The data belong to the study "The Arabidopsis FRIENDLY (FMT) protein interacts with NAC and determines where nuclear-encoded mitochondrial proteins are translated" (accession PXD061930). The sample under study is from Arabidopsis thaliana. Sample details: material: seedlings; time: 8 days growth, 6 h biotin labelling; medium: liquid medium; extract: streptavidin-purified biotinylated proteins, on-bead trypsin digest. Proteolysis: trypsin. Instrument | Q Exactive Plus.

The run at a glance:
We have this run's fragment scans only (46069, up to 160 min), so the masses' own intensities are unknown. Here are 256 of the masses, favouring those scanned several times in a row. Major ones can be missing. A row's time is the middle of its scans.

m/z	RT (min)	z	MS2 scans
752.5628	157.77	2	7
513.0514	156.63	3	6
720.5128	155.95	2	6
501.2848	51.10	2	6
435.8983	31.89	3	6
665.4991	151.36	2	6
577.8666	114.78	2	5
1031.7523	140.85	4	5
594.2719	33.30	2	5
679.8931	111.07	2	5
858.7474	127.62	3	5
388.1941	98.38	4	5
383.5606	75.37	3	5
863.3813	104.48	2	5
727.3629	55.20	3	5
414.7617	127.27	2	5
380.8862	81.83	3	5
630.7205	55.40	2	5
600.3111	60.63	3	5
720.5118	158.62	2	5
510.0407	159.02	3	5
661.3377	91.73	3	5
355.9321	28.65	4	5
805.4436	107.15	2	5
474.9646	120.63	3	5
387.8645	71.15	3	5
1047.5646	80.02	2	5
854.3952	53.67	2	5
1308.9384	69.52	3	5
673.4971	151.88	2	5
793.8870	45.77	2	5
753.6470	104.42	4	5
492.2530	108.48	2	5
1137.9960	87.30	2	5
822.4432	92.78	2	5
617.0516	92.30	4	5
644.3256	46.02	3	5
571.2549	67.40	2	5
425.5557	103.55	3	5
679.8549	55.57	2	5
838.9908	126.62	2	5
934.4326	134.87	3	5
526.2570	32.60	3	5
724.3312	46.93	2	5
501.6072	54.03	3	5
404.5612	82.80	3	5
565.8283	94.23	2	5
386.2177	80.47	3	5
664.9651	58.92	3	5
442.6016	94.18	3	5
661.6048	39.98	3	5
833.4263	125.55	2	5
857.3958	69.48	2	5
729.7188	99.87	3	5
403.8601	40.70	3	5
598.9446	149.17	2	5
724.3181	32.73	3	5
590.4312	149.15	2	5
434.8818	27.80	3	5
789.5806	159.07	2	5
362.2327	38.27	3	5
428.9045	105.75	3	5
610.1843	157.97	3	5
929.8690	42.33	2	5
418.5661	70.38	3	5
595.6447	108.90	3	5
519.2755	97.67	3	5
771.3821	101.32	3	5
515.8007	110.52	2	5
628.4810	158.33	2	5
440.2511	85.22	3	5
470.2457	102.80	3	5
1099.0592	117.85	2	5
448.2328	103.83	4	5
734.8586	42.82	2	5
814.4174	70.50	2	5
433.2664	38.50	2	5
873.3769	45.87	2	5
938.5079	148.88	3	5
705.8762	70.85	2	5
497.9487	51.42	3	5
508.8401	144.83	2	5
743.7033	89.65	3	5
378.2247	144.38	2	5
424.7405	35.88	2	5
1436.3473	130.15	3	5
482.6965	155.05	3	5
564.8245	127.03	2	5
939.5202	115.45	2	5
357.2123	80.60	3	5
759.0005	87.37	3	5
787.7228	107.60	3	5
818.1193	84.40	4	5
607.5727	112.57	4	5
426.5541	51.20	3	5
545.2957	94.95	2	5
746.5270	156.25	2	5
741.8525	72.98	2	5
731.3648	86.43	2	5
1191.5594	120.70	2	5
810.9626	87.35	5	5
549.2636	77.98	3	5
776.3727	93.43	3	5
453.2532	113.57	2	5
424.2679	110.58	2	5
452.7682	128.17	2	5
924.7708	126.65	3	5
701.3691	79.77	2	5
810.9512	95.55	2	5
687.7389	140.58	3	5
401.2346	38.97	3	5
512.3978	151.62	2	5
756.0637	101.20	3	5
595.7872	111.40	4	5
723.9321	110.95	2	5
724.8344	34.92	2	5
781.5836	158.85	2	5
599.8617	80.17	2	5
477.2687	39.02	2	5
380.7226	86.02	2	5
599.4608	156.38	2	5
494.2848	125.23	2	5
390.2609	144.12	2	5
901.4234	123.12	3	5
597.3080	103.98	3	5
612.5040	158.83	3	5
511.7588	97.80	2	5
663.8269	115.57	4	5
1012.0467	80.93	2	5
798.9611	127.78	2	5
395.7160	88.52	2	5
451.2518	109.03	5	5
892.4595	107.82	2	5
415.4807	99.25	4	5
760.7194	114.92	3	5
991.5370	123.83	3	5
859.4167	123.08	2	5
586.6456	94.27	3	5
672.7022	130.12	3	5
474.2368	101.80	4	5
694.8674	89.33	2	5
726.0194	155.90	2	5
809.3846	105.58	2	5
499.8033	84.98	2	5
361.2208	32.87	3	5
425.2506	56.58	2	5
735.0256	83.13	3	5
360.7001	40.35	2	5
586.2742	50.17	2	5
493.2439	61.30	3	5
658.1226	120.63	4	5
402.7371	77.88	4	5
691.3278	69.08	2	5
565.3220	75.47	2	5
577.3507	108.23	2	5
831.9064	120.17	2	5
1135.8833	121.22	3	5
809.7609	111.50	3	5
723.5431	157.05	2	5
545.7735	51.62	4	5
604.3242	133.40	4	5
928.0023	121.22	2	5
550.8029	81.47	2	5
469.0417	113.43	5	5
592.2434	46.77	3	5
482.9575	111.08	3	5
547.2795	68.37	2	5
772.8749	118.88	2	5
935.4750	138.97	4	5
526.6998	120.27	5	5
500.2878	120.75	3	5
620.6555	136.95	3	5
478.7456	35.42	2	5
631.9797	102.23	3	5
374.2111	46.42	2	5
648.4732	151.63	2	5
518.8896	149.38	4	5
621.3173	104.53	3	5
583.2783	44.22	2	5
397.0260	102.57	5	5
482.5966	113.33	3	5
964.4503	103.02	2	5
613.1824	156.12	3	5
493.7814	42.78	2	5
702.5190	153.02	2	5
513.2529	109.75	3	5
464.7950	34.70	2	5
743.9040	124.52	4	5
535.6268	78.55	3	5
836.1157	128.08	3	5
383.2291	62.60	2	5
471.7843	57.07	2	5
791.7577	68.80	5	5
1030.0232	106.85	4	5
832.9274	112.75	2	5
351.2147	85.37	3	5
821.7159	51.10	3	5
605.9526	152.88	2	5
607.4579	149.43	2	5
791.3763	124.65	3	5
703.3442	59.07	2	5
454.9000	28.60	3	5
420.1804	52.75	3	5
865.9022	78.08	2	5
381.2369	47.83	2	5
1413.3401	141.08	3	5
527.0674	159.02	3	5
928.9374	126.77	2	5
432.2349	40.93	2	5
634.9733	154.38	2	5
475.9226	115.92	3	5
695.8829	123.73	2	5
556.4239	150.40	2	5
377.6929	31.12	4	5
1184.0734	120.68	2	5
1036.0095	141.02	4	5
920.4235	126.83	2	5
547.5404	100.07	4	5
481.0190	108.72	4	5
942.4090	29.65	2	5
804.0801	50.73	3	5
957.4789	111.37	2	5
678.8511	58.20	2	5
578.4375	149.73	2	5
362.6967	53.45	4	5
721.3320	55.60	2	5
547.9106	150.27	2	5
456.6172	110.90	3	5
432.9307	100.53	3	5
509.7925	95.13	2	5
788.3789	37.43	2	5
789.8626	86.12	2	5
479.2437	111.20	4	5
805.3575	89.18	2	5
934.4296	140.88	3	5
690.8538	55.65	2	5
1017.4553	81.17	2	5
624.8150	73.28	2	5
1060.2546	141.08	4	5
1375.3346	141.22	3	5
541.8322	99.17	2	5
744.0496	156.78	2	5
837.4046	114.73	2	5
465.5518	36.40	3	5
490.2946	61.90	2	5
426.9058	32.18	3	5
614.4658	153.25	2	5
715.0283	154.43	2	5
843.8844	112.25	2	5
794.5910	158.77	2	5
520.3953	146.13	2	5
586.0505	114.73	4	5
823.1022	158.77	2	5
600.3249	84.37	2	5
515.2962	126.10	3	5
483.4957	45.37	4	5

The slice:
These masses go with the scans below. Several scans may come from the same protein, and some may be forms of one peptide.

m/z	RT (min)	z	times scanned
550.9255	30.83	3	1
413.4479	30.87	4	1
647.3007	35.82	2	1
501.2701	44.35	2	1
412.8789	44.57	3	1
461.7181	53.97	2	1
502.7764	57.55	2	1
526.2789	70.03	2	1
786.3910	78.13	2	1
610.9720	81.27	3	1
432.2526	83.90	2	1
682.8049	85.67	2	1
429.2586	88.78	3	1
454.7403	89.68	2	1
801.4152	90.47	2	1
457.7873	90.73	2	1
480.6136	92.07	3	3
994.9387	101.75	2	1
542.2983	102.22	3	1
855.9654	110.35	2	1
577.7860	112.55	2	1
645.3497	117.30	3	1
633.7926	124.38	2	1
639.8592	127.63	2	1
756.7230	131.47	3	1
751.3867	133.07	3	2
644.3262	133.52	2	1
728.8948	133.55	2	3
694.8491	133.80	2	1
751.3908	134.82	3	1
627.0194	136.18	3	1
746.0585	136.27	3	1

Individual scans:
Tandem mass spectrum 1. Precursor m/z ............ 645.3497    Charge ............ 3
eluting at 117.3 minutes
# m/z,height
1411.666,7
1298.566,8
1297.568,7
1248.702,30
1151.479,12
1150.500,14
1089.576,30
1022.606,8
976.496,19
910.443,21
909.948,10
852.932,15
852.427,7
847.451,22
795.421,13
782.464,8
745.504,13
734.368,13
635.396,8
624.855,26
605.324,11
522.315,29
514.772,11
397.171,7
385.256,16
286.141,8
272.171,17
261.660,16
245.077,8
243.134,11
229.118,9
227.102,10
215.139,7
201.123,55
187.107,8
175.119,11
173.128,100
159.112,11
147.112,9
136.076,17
Assigned peaks: y1 = 147.112, y6 = 745.504, y8 = 1022.606, y10 = 1248.702, y10++ = 624.855, b2 = 201.123, a2 = 173.128, int. DLG = 286.141, immonium Y = 136.076
Candidates:
1. SLEDLGAPEYNPIFLKK (good, 90%)
From: MA3 DOMAIN-CONTAINING TRANSLATION REGULATORY FACTOR 3 (MRF3, Q8W4Q4)
Looks chimeric with: IDDGTREYAEFLHLPR, charge 3, m/z 644.65; its peaks: y1 = 175.119, b2 = 229.118, y2 = 272.171, y3 = 385.256, y4 = 522.315, y5 = 635.396, y6 = 782.464, b10 = 1150.500, b11 = 1297.568

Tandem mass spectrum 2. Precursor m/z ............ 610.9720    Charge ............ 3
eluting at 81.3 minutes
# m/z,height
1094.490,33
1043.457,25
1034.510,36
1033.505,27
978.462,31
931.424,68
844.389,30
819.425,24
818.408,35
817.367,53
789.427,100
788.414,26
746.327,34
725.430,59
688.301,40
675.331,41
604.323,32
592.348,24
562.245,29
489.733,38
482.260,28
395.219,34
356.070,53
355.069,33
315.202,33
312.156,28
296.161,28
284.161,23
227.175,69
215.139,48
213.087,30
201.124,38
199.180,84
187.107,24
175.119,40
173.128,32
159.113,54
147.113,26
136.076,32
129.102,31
Assigned peaks: y1 = 175.119, y6 = 688.301, y8 = 844.389, y9 = 931.424, y10 = 1094.490, y14++ = 746.327, b2 = 227.175, a2 = 199.180, immonium Y = 136.076
Candidates:
1. LLIGPDQYSGVSSHSDR (good, 90%)
From: Protein SPIRRIG (SPI, F4HZB2)

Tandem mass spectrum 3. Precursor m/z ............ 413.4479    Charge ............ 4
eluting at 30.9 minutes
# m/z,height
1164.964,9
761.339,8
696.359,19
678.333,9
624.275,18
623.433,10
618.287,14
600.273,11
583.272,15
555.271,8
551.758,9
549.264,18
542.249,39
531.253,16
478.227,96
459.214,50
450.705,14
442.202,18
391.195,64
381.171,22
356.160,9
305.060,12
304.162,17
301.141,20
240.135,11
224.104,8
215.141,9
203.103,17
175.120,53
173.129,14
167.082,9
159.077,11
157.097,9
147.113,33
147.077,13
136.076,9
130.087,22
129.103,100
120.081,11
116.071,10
Assigned peaks: y1 = 175.120, y2 = 304.162, y3 = 391.195, y4 = 478.227, y5 = 549.264, b5 = 624.275, b6 = 761.339, b6++ = 381.171, b8++ = 459.214, y5-H2O = 531.253, y6-H2O = 618.287, b2-NH3 = 240.135, b2-H2O++ = 120.081, b8-NH3++ = 450.705, b10-H2O++ = 542.249, int. VG-CO = 129.103, int. VG = 157.097, int. SA = 159.077
Candidates:
1. KQDDHHVGPSASSER isolated at M+1 (firm, 99%)
From: Protein SPIRRIG (SPI, F4HZB2)

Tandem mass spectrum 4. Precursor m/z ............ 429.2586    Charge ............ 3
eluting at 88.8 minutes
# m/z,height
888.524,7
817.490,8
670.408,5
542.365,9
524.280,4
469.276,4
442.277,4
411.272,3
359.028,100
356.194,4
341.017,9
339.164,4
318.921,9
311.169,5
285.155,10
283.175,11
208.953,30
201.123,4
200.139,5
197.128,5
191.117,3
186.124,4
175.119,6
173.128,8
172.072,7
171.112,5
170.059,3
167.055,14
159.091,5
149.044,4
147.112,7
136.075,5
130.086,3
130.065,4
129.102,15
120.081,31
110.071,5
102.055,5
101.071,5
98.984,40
Assigned peaks: y1 = 147.112, y5 = 542.365, y7 = 817.490, y8 = 888.524, b2 = 171.112, b3 = 285.155, b5 = 469.276, y1-H2O = 129.102, y1-NH3 = 130.086, y4-H2O = 411.272, int. PGK = 283.175, int. GNLA = 356.194, immonium Q = 101.071, immonium F = 120.081
Candidates:
1. LGNLAFQLPGKK (firm, 99%)
From: Protein SPIRRIG (SPI, F4HZB2)

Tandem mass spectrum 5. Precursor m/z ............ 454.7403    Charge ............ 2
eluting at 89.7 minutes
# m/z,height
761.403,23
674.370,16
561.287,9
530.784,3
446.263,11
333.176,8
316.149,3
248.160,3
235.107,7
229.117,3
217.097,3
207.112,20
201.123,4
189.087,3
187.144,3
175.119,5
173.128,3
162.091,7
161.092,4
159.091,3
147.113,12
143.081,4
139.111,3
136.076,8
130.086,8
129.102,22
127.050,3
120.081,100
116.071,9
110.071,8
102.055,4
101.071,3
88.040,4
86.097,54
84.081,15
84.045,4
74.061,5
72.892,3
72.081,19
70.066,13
Assigned peaks: y1 = 147.113, y3 = 333.176, y4 = 446.263, y5 = 561.287, y6 = 674.370, y7 = 761.403, b2 = 235.107, y1-H2O = 129.102, y1-NH3 = 130.086, y3-NH3 = 316.149, b2-H2O = 217.097, a2 = 207.112, int. SL-CO = 173.128, int. SL = 201.123, int. LD = 229.117, immonium E-H2O = 84.045, immonium K-NH3 = 84.081, immonium L/I = 86.097, immonium D = 88.040, immonium E = 102.055, immonium F = 120.081
Candidates:
1. FSLDLGEK (firm, 99%)
From: Protein SPIRRIG (SPI, F4HZB2)

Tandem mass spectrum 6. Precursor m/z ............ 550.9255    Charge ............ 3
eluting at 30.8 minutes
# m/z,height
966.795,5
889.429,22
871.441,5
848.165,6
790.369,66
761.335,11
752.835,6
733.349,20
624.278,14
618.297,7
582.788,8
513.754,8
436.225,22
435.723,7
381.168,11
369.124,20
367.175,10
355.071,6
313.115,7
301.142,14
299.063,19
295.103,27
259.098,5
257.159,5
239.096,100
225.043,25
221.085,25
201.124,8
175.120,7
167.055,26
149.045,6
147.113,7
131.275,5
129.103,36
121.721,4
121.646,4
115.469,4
Assigned peaks: y1 = 175.120, y7 = 733.349, y7++ = 367.175, y8 = 790.369, y9 = 889.429, y10++ = 513.754, b2 = 257.159, b5 = 624.278, b6 = 761.335, b6++ = 381.168, y9-H2O = 871.441, y9-H2O++ = 436.225, y14-NH3++ = 752.835
Candidates:
1. KQDDHHVGPSASSER isolated at M+1 (good, 90%)
From: Protein SPIRRIG (SPI, F4HZB2)

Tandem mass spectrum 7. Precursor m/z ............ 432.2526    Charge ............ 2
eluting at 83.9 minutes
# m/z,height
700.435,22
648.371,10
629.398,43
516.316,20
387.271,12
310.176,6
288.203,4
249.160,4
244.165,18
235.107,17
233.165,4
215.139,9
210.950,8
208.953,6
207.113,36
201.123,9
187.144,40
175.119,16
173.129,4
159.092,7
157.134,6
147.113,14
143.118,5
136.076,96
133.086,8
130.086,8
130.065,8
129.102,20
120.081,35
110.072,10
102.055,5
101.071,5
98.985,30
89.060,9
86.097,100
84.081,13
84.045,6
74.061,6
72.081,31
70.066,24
Assigned peaks: y1 = 175.119, y2 = 288.203, y3 = 387.271, y4 = 516.316, y5 = 629.398, y6 = 700.435, b2 = 235.107, a2 = 207.113, immonium V = 72.081, immonium E-H2O = 84.045, immonium L/I = 86.097, immonium E = 102.055, immonium Y = 136.076
Candidates:
1. YALEVLR (firm, 99%)
From: Protein SPIRRIG (SPI, F4HZB2)

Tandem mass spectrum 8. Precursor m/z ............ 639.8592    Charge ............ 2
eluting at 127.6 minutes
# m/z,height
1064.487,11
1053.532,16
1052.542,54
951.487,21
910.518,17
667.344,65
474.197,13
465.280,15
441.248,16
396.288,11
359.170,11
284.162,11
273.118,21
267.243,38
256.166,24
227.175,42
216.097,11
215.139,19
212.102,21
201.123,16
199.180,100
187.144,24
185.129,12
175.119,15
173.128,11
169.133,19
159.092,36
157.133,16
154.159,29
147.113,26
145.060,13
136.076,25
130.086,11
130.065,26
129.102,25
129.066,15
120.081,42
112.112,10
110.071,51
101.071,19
Assigned peaks: y1 = 147.113, y3 = 441.248, y5 = 667.344, y8 = 951.487, y9 = 1052.542, b2 = 227.175, y1-H2O = 129.102, y1-NH3 = 130.086, a2 = 199.180, int. TGN = 273.118, immonium F = 120.081
Candidates:
1. LLTGNLPEFFK (firm, 99%)
From: Protein SPIRRIG (SPI, F4HZB2)

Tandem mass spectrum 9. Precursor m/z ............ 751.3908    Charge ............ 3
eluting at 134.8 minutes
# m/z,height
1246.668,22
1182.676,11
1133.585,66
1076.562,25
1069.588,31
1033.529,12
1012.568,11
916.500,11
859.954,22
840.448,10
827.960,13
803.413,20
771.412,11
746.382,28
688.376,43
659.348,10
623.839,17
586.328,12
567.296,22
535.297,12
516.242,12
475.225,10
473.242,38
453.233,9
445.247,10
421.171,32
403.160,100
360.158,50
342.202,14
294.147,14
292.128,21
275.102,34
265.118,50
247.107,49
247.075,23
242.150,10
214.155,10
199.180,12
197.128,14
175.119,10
Assigned peaks: y2 = 294.147, y9 = 1076.562, y10 = 1133.585, y10++ = 567.296, y11 = 1246.668, y11++ = 623.839, y14++ = 803.413, y15++ = 859.954, y16++ = 916.500, b3 = 421.171, y9-CH4SO = 1012.568, y10-CH4SO = 1069.588, y10-CH4SO++ = 535.297, y11-CH4SO = 1182.676, y14-CH4SO++ = 771.412, y15-CH4SO++ = 827.960, b2-H2O = 275.102, b3-H2O = 403.160, b4-H2O = 516.242, a2 = 265.118, int. QI-CO = 214.155, int. QI = 242.150, int. DM = 247.075, int. YQ = 292.128, int. IID = 342.202, int. IDM = 360.158, int. IIDM = 473.242
Candidates:
1. EYQIIDMLIGPTLKDEVM(+15.99)K (good, 90%)
From: Small ribosomal subunit protein uS5x (RPS2C, P49688)
Looks chimeric with: SKEDMLNQLYSSISAIGNER, charge 3, m/z 752.37; its peaks: y1 = 175.119, y4 = 475.225, y6 = 659.348, y7 = 746.382, y10 = 1033.529

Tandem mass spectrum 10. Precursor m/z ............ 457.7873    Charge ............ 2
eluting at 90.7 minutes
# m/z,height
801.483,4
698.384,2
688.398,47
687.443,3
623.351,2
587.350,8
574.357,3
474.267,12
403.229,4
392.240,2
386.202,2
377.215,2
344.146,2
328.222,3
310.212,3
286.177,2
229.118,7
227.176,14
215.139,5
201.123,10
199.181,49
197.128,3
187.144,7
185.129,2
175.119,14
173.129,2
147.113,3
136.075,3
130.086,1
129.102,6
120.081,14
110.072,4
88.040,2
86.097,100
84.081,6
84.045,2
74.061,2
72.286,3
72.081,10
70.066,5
Assigned peaks: y1 = 175.119, y3 = 403.229, y4 = 474.267, y5 = 587.350, y6 = 688.398, y7 = 801.483, b2 = 227.176, b3 = 328.222, y3-NH3 = 386.202, y7-H2O++ = 392.240, b3-H2O = 310.212, a2 = 199.181, int. LA = 185.129, int. IT-CO = 187.144, int. IT-H2O = 197.128, int. LD-CO = 201.123, int. IT = 215.139, int. LD = 229.118, int. TLA = 286.177, immonium T = 74.061, immonium L/I = 86.097, immonium D = 88.040
Candidates:
1. LITLALDR (firm, 99%)
From: MA3 DOMAIN-CONTAINING TRANSLATION REGULATORY FACTOR 3 (MRF3, Q8W4Q4) (or a close relative)

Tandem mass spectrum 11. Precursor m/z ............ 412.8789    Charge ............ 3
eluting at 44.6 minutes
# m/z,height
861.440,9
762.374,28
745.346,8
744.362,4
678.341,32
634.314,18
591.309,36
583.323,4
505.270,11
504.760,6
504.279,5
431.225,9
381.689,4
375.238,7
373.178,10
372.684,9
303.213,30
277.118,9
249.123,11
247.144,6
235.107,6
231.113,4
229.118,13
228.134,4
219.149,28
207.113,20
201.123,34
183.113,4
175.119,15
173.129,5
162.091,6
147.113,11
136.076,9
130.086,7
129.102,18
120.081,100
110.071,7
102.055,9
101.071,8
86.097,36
Assigned peaks: y1 = 175.119, y2 = 303.213, y4 = 505.270, y5 = 634.314, y6 = 762.374, y6++ = 381.689, y7 = 861.440, y7++ = 431.225, y8++ = 504.760, b2 = 229.118, y6-H2O = 744.362, y6-NH3 = 745.346, y6-H2O++ = 372.684, y6-NH3++ = 373.178, a2 = 201.123, int. FV-CO = 219.149, int. VQ = 228.134, int. FV = 247.144, int. EF-CO = 249.123, int. EF = 277.118, immonium Q = 101.071, immonium E = 102.055, immonium F = 120.081
Candidates:
1. VEFVQESDKR (firm, 99%)
From: DEAD-box ATP-dependent RNA helicase 11 (RH11, Q8LA13)

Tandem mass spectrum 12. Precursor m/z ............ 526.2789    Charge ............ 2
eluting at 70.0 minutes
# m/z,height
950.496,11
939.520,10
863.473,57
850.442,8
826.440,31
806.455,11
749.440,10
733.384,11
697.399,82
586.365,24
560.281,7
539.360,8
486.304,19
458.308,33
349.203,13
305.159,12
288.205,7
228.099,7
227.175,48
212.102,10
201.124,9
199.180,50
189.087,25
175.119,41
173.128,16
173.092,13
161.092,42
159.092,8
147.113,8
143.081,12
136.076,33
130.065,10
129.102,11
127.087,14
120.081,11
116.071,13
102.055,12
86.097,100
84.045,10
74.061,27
Assigned peaks: y1 = 175.119, y2 = 288.205, y4 = 458.308, y5 = 586.365, y6 = 749.440, y7 = 806.455, y8 = 863.473, y9 = 950.496, b2 = 189.087, b3-H2O = 228.099, a1 = 74.061, a2 = 161.092, immonium Q-NH3 = 84.045, immonium L/I = 86.097, immonium Y = 136.076
Candidates:
1. TSGGYQGLLR (firm, 99%)
From: Protein SPIRRIG (SPI, F4HZB2)
Looks chimeric with: ILEPNPITR, charge 2, m/z 526.81; its peaks: b2 = 227.175, y4 = 486.304, y6 = 697.399, y7 = 826.440, y8 = 939.520

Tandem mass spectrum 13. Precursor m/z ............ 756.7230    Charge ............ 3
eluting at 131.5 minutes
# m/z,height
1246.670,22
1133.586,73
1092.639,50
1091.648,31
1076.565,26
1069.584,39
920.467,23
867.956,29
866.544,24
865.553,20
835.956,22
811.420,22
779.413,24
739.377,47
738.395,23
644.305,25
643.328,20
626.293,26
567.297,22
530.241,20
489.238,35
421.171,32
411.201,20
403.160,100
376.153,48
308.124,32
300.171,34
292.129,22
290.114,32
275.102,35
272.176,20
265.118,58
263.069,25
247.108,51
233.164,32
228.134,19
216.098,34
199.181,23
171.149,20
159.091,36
Relative to scan 9, this peptide measures about 16.00 Da heavier. Shared peaks include that scan's b3, y9, y10, y10++ and y11. Shifted by that mass, divided by the ion's charge: that scan's y15++ to 867.956.
Assigned peaks: y9 = 1076.565, y10 = 1133.586, y10++ = 567.297, y11 = 1246.670, y15++ = 867.956, b3 = 421.171, y10-CH4SO = 1069.584, y15-CH4SO++ = 835.956, b2-H2O = 275.102, b3-H2O = 403.160, a2 = 265.118, int. IDM(+15.99) = 376.153, int. IIDM(+15.99) = 489.238
Candidates:
1. EYQIIDM(+15.99)LIGPTLKDEVM(+15.99)K (good, 90%)
From: Small ribosomal subunit protein uS5x (RPS2C, P49688)

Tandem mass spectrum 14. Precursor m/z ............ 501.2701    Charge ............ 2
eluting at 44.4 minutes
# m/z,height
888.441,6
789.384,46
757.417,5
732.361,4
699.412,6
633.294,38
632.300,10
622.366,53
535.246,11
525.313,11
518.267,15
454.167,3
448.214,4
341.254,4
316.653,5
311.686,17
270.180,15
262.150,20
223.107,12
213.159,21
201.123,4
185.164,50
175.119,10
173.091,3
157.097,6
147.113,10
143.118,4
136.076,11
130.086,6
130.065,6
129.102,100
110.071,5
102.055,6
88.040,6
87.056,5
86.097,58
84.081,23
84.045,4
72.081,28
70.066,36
Assigned peaks: y1 = 175.119, y5 = 518.267, y6 = 633.294, y7 = 732.361, y8 = 789.384, b2 = 213.159, b3 = 270.180, a2 = 185.164, int. VG-CO = 129.102, int. VG = 157.097, immonium V = 72.081, immonium Q-NH3 = 84.045, immonium L/I = 86.097
Candidates:
1. IVGVN(+0.98)GSAQR (firm, 99%)
From: Protein SPIRRIG (SPI, F4HZB2) (or a close relative)

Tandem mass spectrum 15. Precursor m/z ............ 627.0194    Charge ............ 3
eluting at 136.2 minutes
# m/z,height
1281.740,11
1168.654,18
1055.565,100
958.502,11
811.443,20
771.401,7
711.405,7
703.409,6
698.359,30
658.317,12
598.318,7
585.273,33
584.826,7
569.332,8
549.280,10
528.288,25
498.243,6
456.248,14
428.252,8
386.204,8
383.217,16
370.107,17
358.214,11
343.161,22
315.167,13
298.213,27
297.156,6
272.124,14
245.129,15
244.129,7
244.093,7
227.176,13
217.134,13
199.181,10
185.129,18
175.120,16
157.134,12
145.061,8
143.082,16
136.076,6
Assigned peaks: y1 = 175.120, y3 = 383.217, y4 = 498.243, y5 = 585.273, y6 = 698.359, y7 = 811.443, y8 = 958.502, y9 = 1055.565, y9++ = 528.288, y10 = 1168.654, y10++ = 584.826, y11 = 1281.740, b2 = 143.082, b7 = 598.318, b8 = 711.405, int. AI-CO = 157.134, int. AI = 185.129, int. II-CO = 199.181, int. PF-CO = 217.134, int. II = 227.176, int. AN(+0.98)G = 244.093, int. PF = 245.129, int. N(+0.98)GV = 272.124, int. AII = 298.213, int. AN(+0.98)GV = 343.161, int. LPF = 358.214
Candidates:
1. AAN(+0.98)GVAIILPFLISDAHR (good, 95%)
From: Protein SPIRRIG (SPI, F4HZB2)

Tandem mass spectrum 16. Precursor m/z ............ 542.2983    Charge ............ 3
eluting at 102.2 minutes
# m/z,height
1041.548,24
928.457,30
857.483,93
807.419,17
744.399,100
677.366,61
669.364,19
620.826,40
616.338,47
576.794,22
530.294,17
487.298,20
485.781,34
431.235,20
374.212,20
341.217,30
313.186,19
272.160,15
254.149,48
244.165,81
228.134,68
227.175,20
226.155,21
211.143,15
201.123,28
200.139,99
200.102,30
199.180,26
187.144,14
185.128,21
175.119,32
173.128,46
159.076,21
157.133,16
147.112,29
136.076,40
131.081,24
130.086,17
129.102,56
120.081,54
Assigned peaks: y1 = 147.112, y2 = 244.165, y5 = 530.294, y6 = 677.366, y8 = 928.457, y9 = 1041.548, y11++ = 620.826, b2 = 159.076, b3 = 272.160, y1-H2O = 129.102, y1-NH3 = 130.086, y2-H2O = 226.155, y4-H2O++ = 228.134, y10-NH3++ = 576.794, b3-H2O = 254.149, a2 = 131.081, int. LAQ = 313.186, immonium F = 120.081
Candidates:
1. ASILAQINHFGQTPK (firm, 99%)
From: Protein SPIRRIG (SPI, F4HZB2) (or a close relative)

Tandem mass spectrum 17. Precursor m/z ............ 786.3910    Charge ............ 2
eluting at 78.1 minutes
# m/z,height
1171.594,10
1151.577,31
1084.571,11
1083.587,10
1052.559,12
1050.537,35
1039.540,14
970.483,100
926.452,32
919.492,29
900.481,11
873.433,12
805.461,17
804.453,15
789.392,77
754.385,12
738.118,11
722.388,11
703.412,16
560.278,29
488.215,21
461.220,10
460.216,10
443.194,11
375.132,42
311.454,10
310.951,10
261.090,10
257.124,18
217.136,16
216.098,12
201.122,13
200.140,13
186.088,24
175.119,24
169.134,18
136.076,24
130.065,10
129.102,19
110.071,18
Assigned peaks: y8 = 873.433, y9 = 970.483, b2 = 261.090, b3 = 375.132, b4 = 488.215, y1-H2O = 129.102
Candidates:
1. MENILPPPTQDTSK isolated at M+1 (fair, 80%)
From: Protein SPIRRIG (SPI, F4HZB2), if the peptide is right

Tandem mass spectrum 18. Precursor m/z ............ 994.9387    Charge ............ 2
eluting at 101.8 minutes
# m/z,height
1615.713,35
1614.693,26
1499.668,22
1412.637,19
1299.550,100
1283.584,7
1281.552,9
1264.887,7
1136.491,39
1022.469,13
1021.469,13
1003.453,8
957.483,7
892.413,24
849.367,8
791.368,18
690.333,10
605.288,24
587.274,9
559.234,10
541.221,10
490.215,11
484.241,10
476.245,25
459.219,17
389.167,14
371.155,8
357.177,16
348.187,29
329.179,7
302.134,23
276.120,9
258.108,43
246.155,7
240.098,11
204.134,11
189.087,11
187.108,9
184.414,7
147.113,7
Assigned peaks: y1 = 147.113, y2 = 204.134, y4 = 348.187, y5 = 476.245, y6 = 605.288, y7 = 791.368, y8 = 892.413, y9 = 1021.469, y10 = 1136.491, y11 = 1299.550, y12 = 1412.637, y13 = 1499.668, y14 = 1614.693, b2 = 189.087, b3 = 276.120, b5 = 490.215, b7 = 690.333, y2-NH3 = 187.108, y5-NH3 = 459.219, y6-H2O = 587.274, y9-H2O = 1003.453, y11-H2O = 1281.552, b3-H2O = 258.108, b4-H2O = 357.177, b6-H2O = 559.234, int. SVD = 302.134, int. SSVD = 389.167, y9 M+1 = 1022.469
Candidates:
1. TSSVDSIYDETWEQGSGK (firm, 99%)
From: Protein SPIRRIG (SPI, F4HZB2)

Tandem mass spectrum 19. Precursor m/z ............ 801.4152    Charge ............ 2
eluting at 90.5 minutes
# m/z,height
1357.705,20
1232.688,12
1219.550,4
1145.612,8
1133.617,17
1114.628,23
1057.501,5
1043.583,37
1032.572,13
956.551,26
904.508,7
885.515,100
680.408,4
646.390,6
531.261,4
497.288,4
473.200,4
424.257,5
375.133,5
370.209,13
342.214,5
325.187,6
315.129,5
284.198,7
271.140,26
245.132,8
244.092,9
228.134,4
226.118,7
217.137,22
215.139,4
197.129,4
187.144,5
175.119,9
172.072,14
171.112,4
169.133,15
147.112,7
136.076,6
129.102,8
Assigned peaks: y1 = 175.119, y6 = 646.390, y9 = 885.515, y10 = 956.551, y11 = 1043.583, y12 = 1114.628, y15 = 1357.705, b2 = 245.132, a2 = 217.137, int. GGE = 244.092, int. GGEA = 315.129, int. MGGE = 375.133
Candidates:
1. LMGGEASAPAAATSVLR (good, 90%)
From: Protein SPIRRIG (SPI, F4HZB2)

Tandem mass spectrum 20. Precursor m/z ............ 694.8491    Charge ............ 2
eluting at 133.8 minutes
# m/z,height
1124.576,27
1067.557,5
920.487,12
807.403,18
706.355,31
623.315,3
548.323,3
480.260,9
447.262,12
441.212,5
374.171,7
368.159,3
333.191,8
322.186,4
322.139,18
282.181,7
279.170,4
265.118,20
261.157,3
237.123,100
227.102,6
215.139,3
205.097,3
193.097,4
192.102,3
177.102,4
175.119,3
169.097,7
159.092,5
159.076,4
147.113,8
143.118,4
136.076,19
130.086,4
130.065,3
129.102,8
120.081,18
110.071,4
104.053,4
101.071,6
Assigned peaks: y1 = 147.113, y2 = 333.191, y3 = 480.260, y5 = 706.355, y6 = 807.403, y7 = 920.487, y8 = 1067.557, y9 = 1124.576, b2 = 265.118, b3 = 322.139, y1-H2O = 129.102, y1-NH3 = 130.086, a2 = 237.123, int. GF-CO = 177.102, int. GF = 205.097, int. LT = 215.139, int. PE = 227.102, int. FL = 261.157, int. YGF = 368.159, int. PEF = 374.171, immonium F = 120.081, immonium Y = 136.076, immonium W = 159.092
Candidates:
1. TYGFLTPEFWK (firm, 99%)
From: Small ribosomal subunit protein uS5x (RPS2C, P49688) (or a close relative)

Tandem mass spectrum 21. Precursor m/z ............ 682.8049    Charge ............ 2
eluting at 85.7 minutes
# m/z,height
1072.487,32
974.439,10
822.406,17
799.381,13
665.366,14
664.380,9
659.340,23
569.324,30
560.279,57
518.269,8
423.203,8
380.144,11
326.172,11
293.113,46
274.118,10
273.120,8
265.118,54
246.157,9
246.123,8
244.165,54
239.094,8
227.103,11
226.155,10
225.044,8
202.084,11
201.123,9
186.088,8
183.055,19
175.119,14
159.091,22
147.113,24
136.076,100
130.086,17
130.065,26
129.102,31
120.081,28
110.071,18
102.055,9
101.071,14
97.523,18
Assigned peaks: y1 = 147.113, y2 = 244.165, y5 = 569.324, y7 = 799.381, y9 = 1072.487, b2 = 293.113, b3 = 380.144, y1-H2O = 129.102, y1-NH3 = 130.086, y2-H2O = 226.155, a2 = 265.118, int. PE = 227.103, int. SW-CO = 246.123, int. SW = 274.118, int. PEV = 326.172, immonium E = 102.055, immonium Y = 136.076, immonium W = 159.091
Candidates:
1. YESWDDPEVPK (firm, 99%)
From: Protein SPIRRIG (SPI, F4HZB2)

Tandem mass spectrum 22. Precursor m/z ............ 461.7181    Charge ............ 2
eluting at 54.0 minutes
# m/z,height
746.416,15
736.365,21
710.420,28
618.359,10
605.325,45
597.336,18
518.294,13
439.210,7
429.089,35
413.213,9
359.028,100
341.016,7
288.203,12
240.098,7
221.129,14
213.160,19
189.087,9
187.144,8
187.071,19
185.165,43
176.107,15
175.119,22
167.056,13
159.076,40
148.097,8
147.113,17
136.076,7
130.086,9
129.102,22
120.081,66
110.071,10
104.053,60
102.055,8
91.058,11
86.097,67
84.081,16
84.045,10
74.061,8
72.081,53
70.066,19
Assigned peaks: y1 = 175.119, y2 = 288.203, y4 = 518.294, y5 = 605.325, y6 = 736.365, b2 = 187.071, a2 = 159.076, immonium T = 74.061, immonium E-H2O = 84.045, immonium L/I = 86.097, immonium E = 102.055, immonium M = 104.053
Candidates:
1. DAMSTELR (firm, 99%)
From: Protein SPIRRIG (SPI, F4HZB2)

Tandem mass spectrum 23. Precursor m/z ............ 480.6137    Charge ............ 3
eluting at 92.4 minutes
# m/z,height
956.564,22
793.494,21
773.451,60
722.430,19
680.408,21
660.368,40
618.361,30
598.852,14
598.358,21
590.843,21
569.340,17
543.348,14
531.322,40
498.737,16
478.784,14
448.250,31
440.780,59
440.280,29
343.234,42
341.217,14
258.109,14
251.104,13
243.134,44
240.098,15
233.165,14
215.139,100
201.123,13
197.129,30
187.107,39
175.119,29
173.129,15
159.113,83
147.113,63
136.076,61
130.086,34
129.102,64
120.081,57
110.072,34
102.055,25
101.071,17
Assigned peaks: y1 = 147.113, y3 = 343.234, y5 = 543.348, y6 = 680.408, y7 = 793.494, y8 = 956.564, y8++ = 478.784, b2 = 243.134, y1-H2O = 129.102, y1-NH3 = 130.086, y10-NH3++ = 590.843, a2 = 215.139, immonium Q = 101.071, immonium E = 102.055, immonium H = 110.072, immonium Y = 136.076
Candidates:
1. IEQIYLHSLPVK (fair, 65%)
2. LEQIYLHSLPVK (speculative, 30%)
Leucine and isoleucine cannot be told apart here.
From: Small ribosomal subunit protein uS5x (RPS2C, P49688) (or a close relative)

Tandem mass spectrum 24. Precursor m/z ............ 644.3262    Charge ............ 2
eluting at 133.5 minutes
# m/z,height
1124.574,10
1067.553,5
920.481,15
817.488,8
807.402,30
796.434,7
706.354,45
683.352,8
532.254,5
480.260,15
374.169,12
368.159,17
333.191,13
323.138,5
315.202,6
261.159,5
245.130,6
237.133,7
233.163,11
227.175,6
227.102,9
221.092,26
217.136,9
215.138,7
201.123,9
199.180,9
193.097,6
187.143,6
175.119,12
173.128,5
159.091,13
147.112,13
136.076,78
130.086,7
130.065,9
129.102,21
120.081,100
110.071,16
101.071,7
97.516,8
Against scan 20, this peptide measures about 101.05 Da lighter. Shared peaks include scan 20's y1, y2, y3, y5, y6, y7, y8 and y9. Moved by the same mass: scan 20's b3 to 221.092 (b2 here).
Assigned peaks: y1 = 147.112, y2 = 333.191, y3 = 480.260, y5 = 706.354, y6 = 807.402, y7 = 920.481, y8 = 1067.553, y9 = 1124.574, b2 = 221.092, b3 = 368.159, y1-H2O = 129.102, y1-NH3 = 130.086, a2 = 193.097, int. LT-CO = 187.143, int. LT = 215.138, int. PE = 227.102, int. FL-CO = 233.163, int. FL = 261.159, int. PEF = 374.169, immonium F = 120.081, immonium Y = 136.076, immonium W = 159.091
Candidates:
1. YGFLTPEFWK (firm, 99%)
From: Small ribosomal subunit protein uS5x (RPS2C, P49688) (or a close relative)

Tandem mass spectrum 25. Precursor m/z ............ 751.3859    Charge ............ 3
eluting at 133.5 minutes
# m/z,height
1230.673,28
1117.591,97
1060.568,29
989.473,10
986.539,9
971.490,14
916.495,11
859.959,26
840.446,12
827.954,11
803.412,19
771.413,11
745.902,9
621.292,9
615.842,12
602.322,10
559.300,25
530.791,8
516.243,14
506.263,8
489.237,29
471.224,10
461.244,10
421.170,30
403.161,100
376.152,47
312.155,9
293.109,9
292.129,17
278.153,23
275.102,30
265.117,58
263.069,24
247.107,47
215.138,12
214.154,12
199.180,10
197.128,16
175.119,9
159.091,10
The same precursor as scan 9. A modification may sit on another residue here, which would move the fragments between the two sites. Recurring here: that scan's b3, y14++, y15++ and y16++.
Assigned peaks: y2 = 278.153, y4 = 506.263, y5 = 621.292, y9 = 1060.568, y9++ = 530.791, y10 = 1117.591, y10++ = 559.300, y11 = 1230.673, y11++ = 615.842, y13++ = 745.902, y14++ = 803.412, y15++ = 859.959, y16++ = 916.495, b2 = 293.109, b3 = 421.170, y4-NH3 = 489.237, y14-CH4SO++ = 771.413, y15-CH4SO++ = 827.954, b2-H2O = 275.102, b3-H2O = 403.161, b4-H2O = 516.243, a2 = 265.117, int. TL-H2O = 197.128, int. TL = 215.138, int. DM(+15.99) = 263.069, int. YQ = 292.129, int. IDM(+15.99) = 376.152
Candidates:
1. EYQIIDM(+15.99)LIGPTLKDEVMK (good, 90%)
From: Small ribosomal subunit protein uS5x (RPS2C, P49688)

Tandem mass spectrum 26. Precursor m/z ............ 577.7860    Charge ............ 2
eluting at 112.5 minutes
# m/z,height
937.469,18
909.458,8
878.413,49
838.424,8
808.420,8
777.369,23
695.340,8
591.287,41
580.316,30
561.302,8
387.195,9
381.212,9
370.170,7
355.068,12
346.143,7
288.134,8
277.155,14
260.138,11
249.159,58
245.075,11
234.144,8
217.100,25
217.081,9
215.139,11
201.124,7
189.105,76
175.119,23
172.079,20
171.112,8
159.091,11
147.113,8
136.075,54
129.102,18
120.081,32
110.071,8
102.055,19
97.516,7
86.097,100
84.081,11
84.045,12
Assigned peaks: y1 = 175.119, y3 = 387.195, y5 = 591.287, y6 = 777.369, y7 = 878.413, b2 = 277.155, y3-NH3 = 370.170, a2 = 249.159, int. IT = 215.139, int. TW-CO = 260.138, int. TW = 288.134, immonium L/I = 86.097, immonium F = 120.081, immonium Y = 136.075, immonium W = 159.091
Candidates:
1. YITWGFPDR (firm, 99%)
From: Protein SPIRRIG (SPI, F4HZB2)

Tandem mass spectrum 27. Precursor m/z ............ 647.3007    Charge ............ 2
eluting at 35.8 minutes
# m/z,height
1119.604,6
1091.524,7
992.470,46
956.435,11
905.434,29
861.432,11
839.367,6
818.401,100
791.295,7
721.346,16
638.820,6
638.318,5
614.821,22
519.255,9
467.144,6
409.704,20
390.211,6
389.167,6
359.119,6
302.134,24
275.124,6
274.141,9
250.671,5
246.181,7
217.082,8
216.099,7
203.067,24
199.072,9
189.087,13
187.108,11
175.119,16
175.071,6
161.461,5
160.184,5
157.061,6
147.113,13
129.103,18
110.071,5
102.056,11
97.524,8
Assigned peaks: y1 = 175.119, y7 = 721.346, y8 = 818.401, y8++ = 409.704, y9 = 905.434, y10 = 992.470, y11 = 1091.524, b2 = 203.067, b3 = 302.134, b4 = 389.167, a2 = 175.071, a3 = 274.141, int. VS = 187.108, immonium E = 102.056
Candidates:
1. SDVSSPSSATAER (firm, 99%)
From: DUF4057 domain-containing protein (AN1_LOCUS3563, A0A654EFG8)

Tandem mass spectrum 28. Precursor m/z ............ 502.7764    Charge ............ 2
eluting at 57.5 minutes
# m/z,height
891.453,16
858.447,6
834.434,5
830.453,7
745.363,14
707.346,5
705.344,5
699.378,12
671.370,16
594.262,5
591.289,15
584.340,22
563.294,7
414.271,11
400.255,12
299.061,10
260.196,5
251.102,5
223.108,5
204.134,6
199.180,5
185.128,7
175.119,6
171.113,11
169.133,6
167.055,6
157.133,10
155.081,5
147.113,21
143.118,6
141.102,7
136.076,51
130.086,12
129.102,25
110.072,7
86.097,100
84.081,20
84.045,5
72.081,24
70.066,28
Assigned peaks: y1 = 147.113, y2 = 204.134, y4 = 400.255, y6 = 584.340, y7 = 671.370, y8 = 834.434, y9 = 891.453, b2 = 171.113, y1-H2O = 129.102, y1-NH3 = 130.086, a2 = 143.118, int. YS-CO = 223.108, int. YS = 251.102, immonium P = 70.066, immonium V = 72.081, immonium K-NH3 = 84.081, immonium L/I = 86.097, immonium Y = 136.076
Candidates:
1. LGYSPSPVGK (firm, 99%)
From: Protein SPIRRIG (SPI, F4HZB2) (or a close relative)

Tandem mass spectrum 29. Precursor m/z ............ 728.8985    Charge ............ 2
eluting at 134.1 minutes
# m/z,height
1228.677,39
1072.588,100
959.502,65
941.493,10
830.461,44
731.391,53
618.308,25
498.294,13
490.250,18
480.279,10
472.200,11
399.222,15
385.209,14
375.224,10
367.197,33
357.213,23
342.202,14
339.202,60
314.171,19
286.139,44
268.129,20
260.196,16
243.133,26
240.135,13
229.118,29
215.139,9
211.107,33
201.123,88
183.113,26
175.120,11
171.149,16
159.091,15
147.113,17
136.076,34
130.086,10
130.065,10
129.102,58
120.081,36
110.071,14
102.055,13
Assigned peaks: y1 = 147.113, y2 = 260.196, y3 = 375.224, y4 = 490.250, y5 = 618.308, y6 = 731.391, y7 = 830.461, y8 = 959.502, y9 = 1072.588, y11 = 1228.677, b2 = 229.118, b3 = 286.139, b4 = 385.209, b5 = 498.294, y1-H2O = 129.102, y1-NH3 = 130.086, y3-H2O = 357.213, y8-H2O = 941.493, b2-H2O = 211.107, b3-H2O = 268.129, b4-H2O = 367.197, b5-H2O = 480.279, a1 = 102.055, a2 = 201.123, int. LE-CO = 215.139, int. LE = 243.133, int. VLE = 342.202, int. GVLE = 399.222, int. LQDD = 472.200
Candidates:
1. EVGVLEVLQDDLK (firm, 99%)
From: Protein SPIRRIG (SPI, F4HZB2) (or a close relative)

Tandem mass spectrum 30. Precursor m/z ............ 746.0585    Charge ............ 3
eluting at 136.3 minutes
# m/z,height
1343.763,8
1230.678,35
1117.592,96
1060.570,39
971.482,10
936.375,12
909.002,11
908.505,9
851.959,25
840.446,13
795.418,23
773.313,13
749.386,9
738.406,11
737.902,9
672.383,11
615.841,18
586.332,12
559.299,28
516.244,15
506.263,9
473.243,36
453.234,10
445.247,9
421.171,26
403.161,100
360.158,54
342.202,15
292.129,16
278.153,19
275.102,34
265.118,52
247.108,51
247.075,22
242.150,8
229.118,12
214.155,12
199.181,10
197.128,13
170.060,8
Compared with scan 25, this peptide measures about 15.98 Da lighter. The peaks in common include scan 25's b3, y2, y4, y9, y10, y10++, y11 and y11++. Shifted by that mass, divided by the ion's charge: that scan's y13++ to 737.902, y14++ to 795.418, y15++ to 851.959, y16++ to 908.505.
Assigned peaks: y2 = 278.153, y4 = 506.263, y6 = 749.386, y9 = 1060.570, y10 = 1117.592, y10++ = 559.299, y11 = 1230.678, y11++ = 615.841, y12 = 1343.763, y12++ = 672.383, y13++ = 737.902, y14++ = 795.418, y15++ = 851.959, y16++ = 908.505, b3 = 421.171, b2-H2O = 275.102, b3-H2O = 403.161, b4-H2O = 516.244, a2 = 265.118, int. QI-CO = 214.155, int. ID = 229.118, int. QI = 242.150, int. DM = 247.075, int. YQ = 292.129, int. IID = 342.202, int. IDM = 360.158, int. IIDM = 473.243, y13++ M+1 = 738.406, y16++ M+1 = 909.002
Candidates:
1. EYQIIDMLIGPTLKDEVMK (firm, 99%)
From: Small ribosomal subunit protein uS5x (RPS2C, P49688)

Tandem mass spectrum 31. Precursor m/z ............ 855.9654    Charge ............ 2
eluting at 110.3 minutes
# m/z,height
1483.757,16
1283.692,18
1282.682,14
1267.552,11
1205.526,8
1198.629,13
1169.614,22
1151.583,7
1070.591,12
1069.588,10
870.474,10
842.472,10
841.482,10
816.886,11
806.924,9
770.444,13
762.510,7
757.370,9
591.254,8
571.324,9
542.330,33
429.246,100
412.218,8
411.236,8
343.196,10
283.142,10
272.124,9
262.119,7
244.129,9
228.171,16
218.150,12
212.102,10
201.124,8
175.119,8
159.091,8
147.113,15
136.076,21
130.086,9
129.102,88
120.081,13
Assigned peaks: y1 = 147.113, y2 = 218.150, y4 = 429.246, y5 = 542.330, y7 = 770.444, y8 = 841.482, y10 = 1069.588, y11 = 1198.629, y14 = 1483.757, b2 = 228.171, b3 = 343.196, b7 = 757.370, b8 = 870.474, b11 = 1169.614, b12 = 1282.682, y1-H2O = 129.102, y1-NH3 = 130.086, y2-NH3 = 201.124, y4-H2O = 411.236, y4-NH3 = 412.218, b11-H2O = 1151.583, int. PN = 212.102, int. KD = 244.129, int. PNA = 283.142, y10 M+1 = 1070.591, b12 M+1 = 1283.692
Candidates:
1. VKDGLEDLALDIPNAK (firm, 99%)
From: MA3 DOMAIN-CONTAINING TRANSLATION REGULATORY FACTOR 3 (MRF3, Q8W4Q4)

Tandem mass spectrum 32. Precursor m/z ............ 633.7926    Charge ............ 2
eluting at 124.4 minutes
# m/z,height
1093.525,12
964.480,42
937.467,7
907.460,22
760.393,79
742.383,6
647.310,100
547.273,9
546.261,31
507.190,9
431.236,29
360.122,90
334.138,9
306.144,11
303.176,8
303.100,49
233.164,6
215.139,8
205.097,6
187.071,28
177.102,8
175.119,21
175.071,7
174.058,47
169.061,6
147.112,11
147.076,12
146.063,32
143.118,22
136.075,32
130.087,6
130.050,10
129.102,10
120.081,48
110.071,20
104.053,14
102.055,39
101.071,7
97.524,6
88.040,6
Assigned peaks: y1 = 175.119, y2 = 303.176, y3 = 431.236, y4 = 546.261, y5 = 647.310, y6 = 760.393, y7 = 907.460, y8 = 964.480, y9 = 1093.525, b1 = 174.058, b2 = 303.100, b3 = 360.122, b4 = 507.190, y6-H2O = 742.383, a1 = 146.063, int. EG-H2O = 169.061, int. GF-CO = 177.102, int. EG = 187.071, int. GF = 205.097, int. LT = 215.139, int. EGF = 334.138, immonium D = 88.040, immonium Q = 101.071, immonium E = 102.055, immonium M = 104.053, immonium F = 120.081
Candidates:
1. (+42.01)-MEGFLTDQQR (firm, 99%)
From: MA3 DOMAIN-CONTAINING TRANSLATION REGULATORY FACTOR 3 (MRF3, Q8W4Q4)

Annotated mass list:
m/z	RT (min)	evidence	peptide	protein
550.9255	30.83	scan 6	KQDDHHVGPSASSER isolated at M+1	SPI
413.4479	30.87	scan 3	KQDDHHVGPSASSER isolated at M+1	SPI
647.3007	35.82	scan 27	SDVSSPSSATAER	DUF4057 domain-containing protein (A0A654EFG8)
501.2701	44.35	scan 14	IVGVN(+0.98)GSAQR	SPI (or a close relative)
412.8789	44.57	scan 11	VEFVQESDKR	RH11
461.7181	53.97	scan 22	DAMSTELR	SPI
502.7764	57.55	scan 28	LGYSPSPVGK	SPI (or a close relative)
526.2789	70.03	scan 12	TSGGYQGLLR	SPI
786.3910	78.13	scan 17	MENILPPPTQDTSK isolated at M+1 (uncertain)	SPI, if the peptide is right
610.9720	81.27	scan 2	LLIGPDQYSGVSSHSDR	SPI
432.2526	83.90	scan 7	YALEVLR	SPI
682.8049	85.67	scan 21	YESWDDPEVPK	SPI
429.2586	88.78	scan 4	LGNLAFQLPGKK	SPI
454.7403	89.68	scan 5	FSLDLGEK	SPI
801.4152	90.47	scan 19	LMGGEASAPAAATSVLR	SPI
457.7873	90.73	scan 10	LITLALDR	MRF3 (or a close relative)
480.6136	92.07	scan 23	IEQIYLHSLPVK (I or L uncertain)	RPS2C (or a close relative)
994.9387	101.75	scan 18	TSSVDSIYDETWEQGSGK	SPI
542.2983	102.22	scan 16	ASILAQINHFGQTPK	SPI (or a close relative)
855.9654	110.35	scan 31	VKDGLEDLALDIPNAK	MRF3
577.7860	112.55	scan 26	YITWGFPDR	SPI
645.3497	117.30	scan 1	SLEDLGAPEYNPIFLKK	MRF3
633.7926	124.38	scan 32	(+42.01)-MEGFLTDQQR	MRF3
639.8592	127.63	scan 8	LLTGNLPEFFK	SPI
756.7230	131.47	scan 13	EYQIIDM(+15.99)LIGPTLKDEVM(+15.99)K	RPS2C
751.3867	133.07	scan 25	EYQIIDM(+15.99)LIGPTLKDEVMK	RPS2C
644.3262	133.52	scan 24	YGFLTPEFWK	RPS2C (or a close relative)
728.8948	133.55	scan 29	EVGVLEVLQDDLK	SPI (or a close relative)
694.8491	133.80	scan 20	TYGFLTPEFWK	RPS2C (or a close relative)
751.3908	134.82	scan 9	EYQIIDMLIGPTLKDEVM(+15.99)K	RPS2C
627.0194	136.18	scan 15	AAN(+0.98)GVAIILPFLISDAHR	SPI
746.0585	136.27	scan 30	EYQIIDMLIGPTLKDEVMK	RPS2C

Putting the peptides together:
- Scans 1, 10, 31 and 32: 4 peptides of MA3 DOMAIN-CONTAINING TRANSLATION REGULATORY FACTOR 3 (MRF3, Q8W4Q4). These scans cover residues 1-10, 438-462 and 656-671 of its 702 residues. 1 of the peptides could also come from a close relative.
- Scans 2, 3, 4, 5, 6, 7, 8, 12, 14, 15, 16, 18, 19, 21, 22, 26, 28 and 29: 17 peptides of Protein SPIRRIG (SPI, F4HZB2). These scans cover residues 473-490, 616-628, 632-648, 711-728, 788-797, 1216-1225, 1337-1348, 1759-1768, 1885-1901, 2031-2045, 2457-2467, 2537-2551, 3040-3050, 3129-3136, 3220-3234 and 3300-3308 of its 3601 residues. 4 of the peptides could also come from a close relative. Scan 17 may belong here too.
- Scans 9, 13, 20, 23, 24, 25 and 30: 4 peptides of Small ribosomal subunit protein uS5x (RPS2C, P49688). These scans cover residues 72-102 and 241-251 of its 285 residues. 3 of the peptides could also come from a close relative.